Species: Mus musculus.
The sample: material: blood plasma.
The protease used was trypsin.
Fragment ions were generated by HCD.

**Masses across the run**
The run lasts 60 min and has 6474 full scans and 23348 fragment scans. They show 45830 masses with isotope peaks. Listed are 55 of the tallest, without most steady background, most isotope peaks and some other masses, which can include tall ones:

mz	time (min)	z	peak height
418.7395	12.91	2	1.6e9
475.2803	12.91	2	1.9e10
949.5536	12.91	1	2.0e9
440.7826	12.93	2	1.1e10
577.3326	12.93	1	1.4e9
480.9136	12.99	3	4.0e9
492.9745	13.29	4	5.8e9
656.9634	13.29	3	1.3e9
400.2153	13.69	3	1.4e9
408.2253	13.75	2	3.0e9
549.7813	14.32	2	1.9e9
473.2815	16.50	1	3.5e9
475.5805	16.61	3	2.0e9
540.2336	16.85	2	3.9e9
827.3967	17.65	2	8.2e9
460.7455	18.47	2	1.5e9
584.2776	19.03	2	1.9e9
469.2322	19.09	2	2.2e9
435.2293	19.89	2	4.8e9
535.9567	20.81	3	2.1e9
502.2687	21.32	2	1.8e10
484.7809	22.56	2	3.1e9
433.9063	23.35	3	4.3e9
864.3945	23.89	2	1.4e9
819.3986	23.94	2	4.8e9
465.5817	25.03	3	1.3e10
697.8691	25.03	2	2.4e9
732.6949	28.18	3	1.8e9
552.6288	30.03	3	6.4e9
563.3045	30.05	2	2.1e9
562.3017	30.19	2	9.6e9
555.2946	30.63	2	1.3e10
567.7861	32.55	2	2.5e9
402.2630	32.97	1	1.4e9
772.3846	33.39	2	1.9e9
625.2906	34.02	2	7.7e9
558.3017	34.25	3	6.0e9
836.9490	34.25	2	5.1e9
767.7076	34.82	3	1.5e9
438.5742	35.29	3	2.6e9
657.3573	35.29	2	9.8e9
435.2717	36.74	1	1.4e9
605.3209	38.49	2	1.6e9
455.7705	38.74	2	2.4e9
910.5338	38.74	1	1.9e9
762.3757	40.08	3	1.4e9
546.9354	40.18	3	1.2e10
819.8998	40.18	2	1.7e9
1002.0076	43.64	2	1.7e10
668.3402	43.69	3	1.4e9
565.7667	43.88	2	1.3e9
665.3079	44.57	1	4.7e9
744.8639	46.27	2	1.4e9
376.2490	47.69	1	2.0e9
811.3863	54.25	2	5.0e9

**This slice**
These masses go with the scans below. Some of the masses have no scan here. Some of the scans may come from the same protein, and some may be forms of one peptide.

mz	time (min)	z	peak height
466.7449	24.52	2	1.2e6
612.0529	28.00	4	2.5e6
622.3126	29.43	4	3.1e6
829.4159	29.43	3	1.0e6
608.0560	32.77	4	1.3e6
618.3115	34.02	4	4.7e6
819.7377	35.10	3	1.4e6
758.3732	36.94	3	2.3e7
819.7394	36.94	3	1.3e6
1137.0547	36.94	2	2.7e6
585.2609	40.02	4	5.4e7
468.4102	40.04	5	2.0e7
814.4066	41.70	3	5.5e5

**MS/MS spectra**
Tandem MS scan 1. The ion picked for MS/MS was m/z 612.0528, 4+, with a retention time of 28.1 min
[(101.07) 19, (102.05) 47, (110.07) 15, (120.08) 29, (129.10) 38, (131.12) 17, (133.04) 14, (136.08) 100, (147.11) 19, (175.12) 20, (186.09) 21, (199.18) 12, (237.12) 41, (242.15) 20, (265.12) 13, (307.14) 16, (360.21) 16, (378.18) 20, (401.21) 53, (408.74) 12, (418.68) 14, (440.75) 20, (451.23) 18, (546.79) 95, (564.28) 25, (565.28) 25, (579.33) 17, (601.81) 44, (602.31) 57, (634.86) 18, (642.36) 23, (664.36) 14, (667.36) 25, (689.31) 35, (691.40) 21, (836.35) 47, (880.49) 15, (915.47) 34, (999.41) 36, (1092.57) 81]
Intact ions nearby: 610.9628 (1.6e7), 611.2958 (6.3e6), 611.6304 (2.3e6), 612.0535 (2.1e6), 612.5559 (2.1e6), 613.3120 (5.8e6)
Assignments: y1 +R 175.12, y3 +P(+15.99)Y 451.23, y4 +K 579.33, y7 +TSI 880.49, y7^2 440.75, y9 +PD 1092.57, y9^2 546.79, y11^2 +IQ 667.36, b5^2 237.12, b7 +SE 689.31, b8 +M(+15.99) 836.35, b8^2 418.68, b9 +Y 999.41, y10-18^2 601.81, y10-17^2 602.31, internal IQ 242.15, Q immonium 101.07, E immonium 102.05, Y immonium 136.08
Peptide call: KGGETSEM(+15.99)YLIQPDTSIKP(+15.99)YR (moderate, 75%)
Source protein: Fibrinogen beta chain (Fgb, Q8K0E8), if the peptide is right

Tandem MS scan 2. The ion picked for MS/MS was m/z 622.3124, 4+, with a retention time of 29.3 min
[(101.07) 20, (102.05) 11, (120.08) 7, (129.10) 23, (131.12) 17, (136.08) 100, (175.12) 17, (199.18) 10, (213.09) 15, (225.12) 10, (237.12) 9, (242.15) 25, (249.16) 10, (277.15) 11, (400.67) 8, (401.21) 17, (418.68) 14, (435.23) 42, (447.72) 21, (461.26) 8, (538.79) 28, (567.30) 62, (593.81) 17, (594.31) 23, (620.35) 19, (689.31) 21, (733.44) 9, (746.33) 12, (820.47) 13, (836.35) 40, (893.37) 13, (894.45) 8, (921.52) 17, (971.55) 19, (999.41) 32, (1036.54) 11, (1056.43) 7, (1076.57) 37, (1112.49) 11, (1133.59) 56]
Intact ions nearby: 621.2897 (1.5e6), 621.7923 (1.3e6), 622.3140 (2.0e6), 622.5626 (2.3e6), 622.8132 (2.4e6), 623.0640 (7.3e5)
Assignments: y1 +R 175.12, y3 +PY 435.23, y4 +K(+57.02) 620.35, y5 +I 733.44, y6 +S 820.47, y7 +T 921.52, y7^2 461.26, y8 +D 1036.54, y9 +P 1133.59, y9^2 567.30, b5^2 237.12, b7 +SE 689.31, b8 +M(+15.99) 836.35, b8^2 418.68, b9 +Y 999.41, b10 +L 1112.49, internal PD 213.09, internal IQ 242.15, internal YL-28 249.16, internal YL 277.15, Q immonium 101.07, E immonium 102.05, Y immonium 136.08
Peptide call: KGGETSEM(+15.99)YLIQPDTSIK(+57.02)PYR (high, 90%)
Source protein: Fibrinogen beta chain (Fgb, Q8K0E8)

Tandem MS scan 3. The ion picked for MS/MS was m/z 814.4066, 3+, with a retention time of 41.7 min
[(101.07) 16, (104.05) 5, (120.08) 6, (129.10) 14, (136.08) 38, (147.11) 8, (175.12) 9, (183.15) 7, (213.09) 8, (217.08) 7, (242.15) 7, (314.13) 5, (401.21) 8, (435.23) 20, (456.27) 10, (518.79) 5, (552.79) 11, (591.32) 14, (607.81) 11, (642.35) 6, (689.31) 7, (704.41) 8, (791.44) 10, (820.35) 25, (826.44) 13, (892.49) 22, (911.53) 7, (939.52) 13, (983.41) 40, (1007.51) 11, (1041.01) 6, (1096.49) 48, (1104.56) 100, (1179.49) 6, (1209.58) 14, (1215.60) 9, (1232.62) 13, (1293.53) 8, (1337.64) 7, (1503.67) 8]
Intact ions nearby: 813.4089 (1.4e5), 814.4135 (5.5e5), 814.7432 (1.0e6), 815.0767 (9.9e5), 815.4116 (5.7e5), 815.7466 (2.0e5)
Compared with scan 2, the neutral mass is about 45.02 Da lighter. Shared peaks include that scan's b7, y1 and y3.
Assignments: y1 +R 175.12, y3 +PY 435.23, y4 +K(+27.99) 591.32, y5 +I 704.41, y6 +S 791.44, y7 +T 892.49, y8 +D 1007.51, y9 +P 1104.56, y9^2 552.79, y10 +Q 1232.62, b7 689.31, b8 +M 820.35, b9 +Y 983.41, b10 +L 1096.49, b11 +I 1209.58, b12 +Q 1337.64, y10-17 1215.60, y10-18^2 607.81, internal PD 213.09, internal SE 217.08, internal IQ 242.15, internal PDT 314.13, Q immonium 101.07, M immonium 104.05, Y immonium 136.08
Peptide call: KGGETSEMYLIQPDTSIK(+27.99)PYR (high, 90%)
Source protein: Fibrinogen beta chain (Fgb, Q8K0E8)

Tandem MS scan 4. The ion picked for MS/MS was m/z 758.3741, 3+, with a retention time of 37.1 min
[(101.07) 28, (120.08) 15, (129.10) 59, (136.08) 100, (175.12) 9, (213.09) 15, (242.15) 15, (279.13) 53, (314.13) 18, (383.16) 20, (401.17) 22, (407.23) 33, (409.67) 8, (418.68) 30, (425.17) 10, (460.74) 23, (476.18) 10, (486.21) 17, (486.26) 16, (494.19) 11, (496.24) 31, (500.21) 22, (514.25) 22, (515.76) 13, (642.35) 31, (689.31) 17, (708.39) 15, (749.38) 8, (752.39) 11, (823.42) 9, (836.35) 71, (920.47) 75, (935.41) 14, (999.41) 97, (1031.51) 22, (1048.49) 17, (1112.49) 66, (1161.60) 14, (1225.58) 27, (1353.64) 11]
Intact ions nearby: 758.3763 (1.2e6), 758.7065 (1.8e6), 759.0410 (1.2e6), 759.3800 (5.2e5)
Compared with scan 2, this peptide measures about 213.12 Da lighter. Shared peaks include that scan's b7, b8, b8^2, b9 and b10. Moved by the same mass, divided by the ion's charge: scan 2's y4 to 407.23 (y3 here), y7 to 708.39 (y6 here), y8 to 823.42 (y7 here), y9 to 920.47 (y8 here), y9^2 to 460.74 (y8^2 here).
Assignments: y2 +PY 279.13, y3 +K 407.23, y6 +TSI 708.39, y7 +D 823.42, y8 +P 920.47, y8^2 460.74, b7 689.31, b8 +M(+15.99) 836.35, b8^2 418.68, b9 +Y 999.41, b9^2 500.21, b10 +L 1112.49, b11 +I 1225.58, b12 +Q 1353.64, y9-17 1031.51, y9-18^2 515.76, b8-18^2 409.67, b9-64 935.41, b10-64 1048.49, internal PD 213.09, internal IQ 242.15, internal PDT 314.13, internal PDTS 401.17, internal PDTSI 514.25, internal PDTSIK 642.35, Q immonium 101.07, Y immonium 136.08
Peptide call: KGGETSEM(+15.99)YLIQPDTSIKPY (very high, 99%)
Source protein: Fibrinogen beta chain (Fgb, Q8K0E8)

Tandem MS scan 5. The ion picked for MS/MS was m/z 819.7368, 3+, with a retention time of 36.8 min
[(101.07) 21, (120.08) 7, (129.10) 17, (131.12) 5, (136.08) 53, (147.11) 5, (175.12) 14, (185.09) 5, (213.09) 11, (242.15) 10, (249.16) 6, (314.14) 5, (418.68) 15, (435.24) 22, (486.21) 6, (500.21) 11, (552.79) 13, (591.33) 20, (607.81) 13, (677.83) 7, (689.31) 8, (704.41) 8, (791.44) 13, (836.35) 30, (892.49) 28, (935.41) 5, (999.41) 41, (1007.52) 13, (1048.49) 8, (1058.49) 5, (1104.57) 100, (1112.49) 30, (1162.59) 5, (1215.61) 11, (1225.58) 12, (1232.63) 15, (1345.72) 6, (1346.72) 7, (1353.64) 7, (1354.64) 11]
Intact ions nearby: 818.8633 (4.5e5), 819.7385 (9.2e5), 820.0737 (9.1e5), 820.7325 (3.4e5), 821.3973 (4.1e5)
Relative to scan 3, the neutral mass is about 15.99 Da heavier. Recurring here: scan 3's y4, y5, y6, y7, y8, y9, y9^2 and y10. Moved by the same mass: scan 3's b8 to 836.35, b9 to 999.41, b10 to 1112.49, b11 to 1225.58, b12 to 1353.64.
Assignments: y1 +R 175.12, y3 +PY 435.24, y4 +K(+27.99) 591.33, y5 +I 704.41, y6 +S 791.44, y7 +T 892.49, y8 +D 1007.52, y9 +P 1104.57, y9^2 552.79, y10 +Q 1232.63, y11 +I 1345.72, b7 689.31, b8 +M(+15.99) 836.35, b8^2 418.68, b9 +Y 999.41, b9^2 500.21, b10 +L 1112.49, b11 +I 1225.58, b12 +Q 1353.64, y10-17 1215.61, y10-18^2 607.81, b9-64 935.41, b10-64 1048.49, internal PD-28 185.09, internal PD 213.09, internal IQ 242.15, internal PDT 314.14, Q immonium 101.07, Y immonium 136.08, y11 iso1 1346.72, b12 iso1 1354.64
Peptide call: KGGETSEM(+15.99)YLIQPDTSIK(+27.99)PYR (high, 90%)
Source protein: Fibrinogen beta chain (Fgb, Q8K0E8)

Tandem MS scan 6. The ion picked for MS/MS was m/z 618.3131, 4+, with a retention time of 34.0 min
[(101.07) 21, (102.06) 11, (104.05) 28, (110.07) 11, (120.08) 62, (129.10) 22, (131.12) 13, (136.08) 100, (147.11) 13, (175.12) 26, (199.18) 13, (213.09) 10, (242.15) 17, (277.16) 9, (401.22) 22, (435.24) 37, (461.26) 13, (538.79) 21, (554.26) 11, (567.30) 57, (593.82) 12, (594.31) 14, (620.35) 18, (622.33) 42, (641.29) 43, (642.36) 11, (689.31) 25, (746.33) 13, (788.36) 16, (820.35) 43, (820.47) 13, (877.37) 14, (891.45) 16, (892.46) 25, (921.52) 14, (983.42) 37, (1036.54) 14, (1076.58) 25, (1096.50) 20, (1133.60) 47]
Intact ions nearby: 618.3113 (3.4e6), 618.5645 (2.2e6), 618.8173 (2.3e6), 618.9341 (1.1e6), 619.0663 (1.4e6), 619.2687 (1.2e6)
Against scan 2, the neutral mass is about 16.00 Da lighter. The peaks in common include scan 2's y3, y4, y6, y7, y7^2, y8, y9 and y9^2. Moved by the same mass: scan 2's b8 to 820.35, b9 to 983.42, b10 to 1096.50.
Assignments: y1 +R 175.12, y3 +PY 435.24, y4 +K(+57.02) 620.35, y6 +SI 820.47, y7 +T 921.52, y7^2 461.26, y8 +D 1036.54, y9 +P 1133.60, y9^2 567.30, b7 689.31, b8 +M 820.35, b9 +Y 983.42, b10 +L 1096.50, y10-18^2 622.33, internal PD 213.09, internal IQ 242.15, internal YL 277.16, Q immonium 101.07, E immonium 102.06, M immonium 104.05, Y immonium 136.08
Peptide call: KGGETSEMYLIQPDTSIK(+57.02)PYR (high, 90%)
Source protein: Fibrinogen beta chain (Fgb, Q8K0E8)

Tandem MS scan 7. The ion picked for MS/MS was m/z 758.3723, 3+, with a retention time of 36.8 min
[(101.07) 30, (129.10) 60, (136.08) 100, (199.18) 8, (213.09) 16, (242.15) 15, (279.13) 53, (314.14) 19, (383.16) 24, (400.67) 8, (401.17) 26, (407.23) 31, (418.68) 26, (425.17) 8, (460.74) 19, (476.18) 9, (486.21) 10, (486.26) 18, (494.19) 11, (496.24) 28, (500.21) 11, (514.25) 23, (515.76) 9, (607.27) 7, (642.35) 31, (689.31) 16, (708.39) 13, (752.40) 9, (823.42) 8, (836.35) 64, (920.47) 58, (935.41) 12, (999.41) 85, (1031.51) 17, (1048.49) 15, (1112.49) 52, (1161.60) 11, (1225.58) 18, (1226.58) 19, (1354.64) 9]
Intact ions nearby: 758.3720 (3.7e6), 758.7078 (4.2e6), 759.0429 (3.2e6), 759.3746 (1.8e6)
The same precursor as scan 4 and at about the same time. Recurring here: that scan's b10, b11, y2, y3, y6, y7, y8 and y8^2.
Assignments: y2 +PY 279.13, y3 +K 407.23, y6 +TSI 708.39, y7 +D 823.42, y8 +P 920.47, y8^2 460.74, b7 689.31, b8 +M(+15.99) 836.35, b8^2 418.68, b9 +Y 999.41, b9^2 500.21, b10 +L 1112.49, b11 +I 1225.58, y9-17 1031.51, y9-18^2 515.76, b9-64 935.41, b10-64 1048.49, internal PD 213.09, internal IQ 242.15, internal PDT 314.14, internal PDTS 401.17, internal PDTSI 514.25, internal PDTSIK 642.35, Q immonium 101.07, Y immonium 136.08, b11 iso1 1226.58
Peptide call: KGGETSEM(+15.99)YLIQPDTSIKPY (very high, 99%)
Source protein: Fibrinogen beta chain (Fgb, Q8K0E8)

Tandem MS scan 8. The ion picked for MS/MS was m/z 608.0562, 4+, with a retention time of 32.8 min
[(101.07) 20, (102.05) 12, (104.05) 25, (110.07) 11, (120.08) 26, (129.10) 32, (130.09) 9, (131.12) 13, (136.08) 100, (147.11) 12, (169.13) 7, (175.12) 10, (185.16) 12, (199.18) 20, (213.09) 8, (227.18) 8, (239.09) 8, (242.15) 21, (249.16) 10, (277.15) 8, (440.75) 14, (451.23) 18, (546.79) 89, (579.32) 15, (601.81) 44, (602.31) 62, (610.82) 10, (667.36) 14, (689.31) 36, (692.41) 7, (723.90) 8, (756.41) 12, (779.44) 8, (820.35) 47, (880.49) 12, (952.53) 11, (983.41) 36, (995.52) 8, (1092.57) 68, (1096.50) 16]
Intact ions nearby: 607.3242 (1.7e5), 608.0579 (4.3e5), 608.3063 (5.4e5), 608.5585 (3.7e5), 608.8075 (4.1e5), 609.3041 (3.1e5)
Compared with scan 6, the neutral mass is about 41.03 Da lighter. Recurring here: that scan's b7, b8, b9, b10 and y1. Shifted by that mass, divided by the ion's charge: scan 6's y4 to 579.32, y6 to 779.44, y7 to 880.49, y7^2 to 440.75, y8 to 995.52.
Assignments: y1 +R 175.12, y3 +P(+15.99)Y 451.23, y4 +K 579.32, y5 +I 692.41, y6 +S 779.44, y7 +T 880.49, y7^2 440.75, y8 +D 995.52, y9 +P 1092.57, y9^2 546.79, y10^2 +Q 610.82, y11^2 +I 667.36, y12^2 +L 723.90, b7 689.31, b8 +M 820.35, b9 +Y 983.41, b10 +L 1096.50, y10-18^2 601.81, y10-17^2 602.31, internal LI-28 199.18, internal PD 213.09, internal LI 227.18, internal IQ 242.15, internal YL-28 249.16, internal YL 277.15, Q immonium 101.07, E immonium 102.05, M immonium 104.05, Y immonium 136.08
Peptide call: KGGETSEMYLIQPDTSIKP(+15.99)YR (moderate, 75%)
Source protein: Fibrinogen beta chain (Fgb, Q8K0E8), if the peptide is right

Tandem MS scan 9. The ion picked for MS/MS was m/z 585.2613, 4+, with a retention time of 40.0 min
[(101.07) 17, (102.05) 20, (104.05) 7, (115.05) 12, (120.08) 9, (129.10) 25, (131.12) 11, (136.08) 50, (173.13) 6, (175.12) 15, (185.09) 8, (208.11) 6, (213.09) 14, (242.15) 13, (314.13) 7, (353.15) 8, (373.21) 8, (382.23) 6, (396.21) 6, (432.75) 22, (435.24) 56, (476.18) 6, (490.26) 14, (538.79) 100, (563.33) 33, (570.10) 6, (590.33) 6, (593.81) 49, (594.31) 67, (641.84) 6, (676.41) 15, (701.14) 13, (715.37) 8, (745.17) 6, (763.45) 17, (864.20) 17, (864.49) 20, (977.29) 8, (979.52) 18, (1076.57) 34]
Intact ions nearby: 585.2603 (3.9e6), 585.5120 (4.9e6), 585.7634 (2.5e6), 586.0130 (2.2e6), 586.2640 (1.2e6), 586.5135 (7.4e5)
Assignments: y1 +R 175.12, y3 +PY 435.24, y4 +K 563.33, y5 +I 676.41, y6 +S 763.45, y6^2 382.23, y7 +T 864.49, y7^2 432.75, y8 +D 979.52, y8^2 490.26, y9 +P 1076.57, y9^2 538.79, b2 +GG 115.05, b7 745.17, y10-18^2 593.81, y10-17^2 594.31, internal PD-28 185.09, internal PD 213.09, internal IQ 242.15, internal PDT 314.13, Q immonium 101.07, E immonium 102.05, M immonium 104.05, Y immonium 136.08
Peptide call: GGETSEMYLIQPDTSIKPYR plus an iron(III) ion in place of three protons (+52.911 Da), site not determined (high, 90%)
Source protein: Fibrinogen beta chain (Fgb, Q8K0E8)

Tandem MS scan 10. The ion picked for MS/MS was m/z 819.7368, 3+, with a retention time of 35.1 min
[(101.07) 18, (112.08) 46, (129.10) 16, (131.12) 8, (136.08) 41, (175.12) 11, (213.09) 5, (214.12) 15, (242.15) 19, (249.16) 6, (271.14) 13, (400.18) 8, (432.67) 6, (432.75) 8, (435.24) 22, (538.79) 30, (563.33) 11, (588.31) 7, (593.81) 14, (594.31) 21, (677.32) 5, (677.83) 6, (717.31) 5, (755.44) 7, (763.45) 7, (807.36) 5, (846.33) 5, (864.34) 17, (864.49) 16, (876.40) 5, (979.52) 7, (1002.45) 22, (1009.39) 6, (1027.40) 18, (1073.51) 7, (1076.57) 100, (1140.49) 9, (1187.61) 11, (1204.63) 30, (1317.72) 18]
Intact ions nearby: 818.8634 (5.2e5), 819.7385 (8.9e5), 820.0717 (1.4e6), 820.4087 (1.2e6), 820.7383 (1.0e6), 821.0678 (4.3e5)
Relative to scan 9, the neutral mass is about 119.17 Da heavier. Shared peaks include scan 9's y3, y4, y6, y7, y7^2, y8, y9 and y9^2. Shifted by that mass: scan 9's b7 to 864.34 (b8 here).
Assignments: y1 +R 175.12, y3 +PY 435.24, y4 +K 563.33, y6 +SI 763.45, y7 +T 864.49, y7^2 432.75, y8 +D 979.52, y9 +P 1076.57, y9^2 538.79, y10 +Q 1204.63, y11 +I 1317.72, b2 +(+27.99)-KG 214.12, b3 +G 271.14, b3^2 136.08, b4 +E 400.18, b7 +TSE 717.31, b8 +M(+15.99) 864.34, b8^2 432.67, b9 +Y 1027.40, b10 +L 1140.49, y10-17 1187.61, y10-18^2 593.81, y10-17^2 594.31, b8-18 846.33, b9-18 1009.39, a1 129.10, internal PD 213.09, internal IQ 242.15, Q immonium 101.07
Peptide call: (+27.99)-KGGETSEM(+15.99)YLIQPDTSIKPYR (moderate, 75%)
Source protein: Fibrinogen beta chain (Fgb, Q8K0E8), if the peptide is right

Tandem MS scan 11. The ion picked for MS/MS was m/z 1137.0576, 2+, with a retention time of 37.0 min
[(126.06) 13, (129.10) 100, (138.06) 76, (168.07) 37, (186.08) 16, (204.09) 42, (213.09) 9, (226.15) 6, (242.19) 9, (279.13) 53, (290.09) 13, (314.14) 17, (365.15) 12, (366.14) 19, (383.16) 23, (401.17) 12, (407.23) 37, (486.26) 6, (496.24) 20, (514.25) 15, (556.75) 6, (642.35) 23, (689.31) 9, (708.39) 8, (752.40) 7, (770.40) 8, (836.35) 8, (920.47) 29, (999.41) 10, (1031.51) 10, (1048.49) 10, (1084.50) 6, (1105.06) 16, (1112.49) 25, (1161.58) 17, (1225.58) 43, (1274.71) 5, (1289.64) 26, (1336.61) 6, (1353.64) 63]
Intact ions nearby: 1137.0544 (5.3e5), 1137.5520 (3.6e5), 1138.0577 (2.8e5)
Same neutral mass as scan 4, at another charge and at about the same time. Shared peaks include that scan's b9, b10, b11, b12, y2, y3, y6 and y8.
Assignments: y2 +PY 279.13, y3 +K 407.23, y6 +TSI 708.39, y8 +PD 920.47, y11 +LIQ 1274.71, b7 689.31, b8 +M(+15.99) 836.35, b9 +Y 999.41, b10 +L 1112.49, b10^2 556.75, b11 +I 1225.58, b12 +Q 1353.64, y9-17 1031.51, b10-64 1048.49, b11-64 1161.58, b12-64 1289.64, b12-17 1336.61, a10 1084.50, parent-64^2 1105.06, internal PDT 314.14, internal PDTS 401.17, internal PDTSI 514.25, internal PDTSIK 642.35
Peptide call: KGGETSEM(+15.99)YLIQPDTSIKPY (high, 90%)
Source protein: Fibrinogen beta chain (Fgb, Q8K0E8)

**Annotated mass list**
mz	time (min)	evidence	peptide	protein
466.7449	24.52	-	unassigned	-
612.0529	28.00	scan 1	KGGETSEM(+15.99)YLIQPDTSIKP(+15.99)YR (uncertain)	Fgb, if the peptide is right
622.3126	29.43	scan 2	KGGETSEM(+15.99)YLIQPDTSIK(+57.02)PYR	Fgb
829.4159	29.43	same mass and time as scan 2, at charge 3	KGGETSEM(+15.99)YLIQPDTSIK(+57.02)PYR	Fgb
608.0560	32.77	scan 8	KGGETSEMYLIQPDTSIKP(+15.99)YR (uncertain)	Fgb, if the peptide is right
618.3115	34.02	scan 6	KGGETSEMYLIQPDTSIK(+57.02)PYR	Fgb
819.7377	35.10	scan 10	(+27.99)-KGGETSEM(+15.99)YLIQPDTSIKPYR (uncertain)	Fgb, if the peptide is right
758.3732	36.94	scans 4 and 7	KGGETSEM(+15.99)YLIQPDTSIKPY	Fgb
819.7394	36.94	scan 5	KGGETSEM(+15.99)YLIQPDTSIK(+27.99)PYR	Fgb
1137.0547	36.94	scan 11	KGGETSEM(+15.99)YLIQPDTSIKPY	Fgb
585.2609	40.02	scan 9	GGETSEMYLIQPDTSIKPYR plus an iron(III) ion in place of three protons (+52.911 Da), site not determined	Fgb
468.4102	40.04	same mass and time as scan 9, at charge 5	GGETSEMYLIQPDTSIKPYR plus an iron(III) ion in place of three protons (+52.911 Da), site not determined	Fgb
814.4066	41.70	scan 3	KGGETSEMYLIQPDTSIK(+27.99)PYR	Fgb

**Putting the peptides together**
- Scans 2, 3, 4, 5, 6, 7, 9 and 11: 3 peptides of Fibrinogen beta chain (Fgb, Q8K0E8). These scans cover residues 237-257 of its 481 residues. Scans 1, 8 and 10 may belong here too.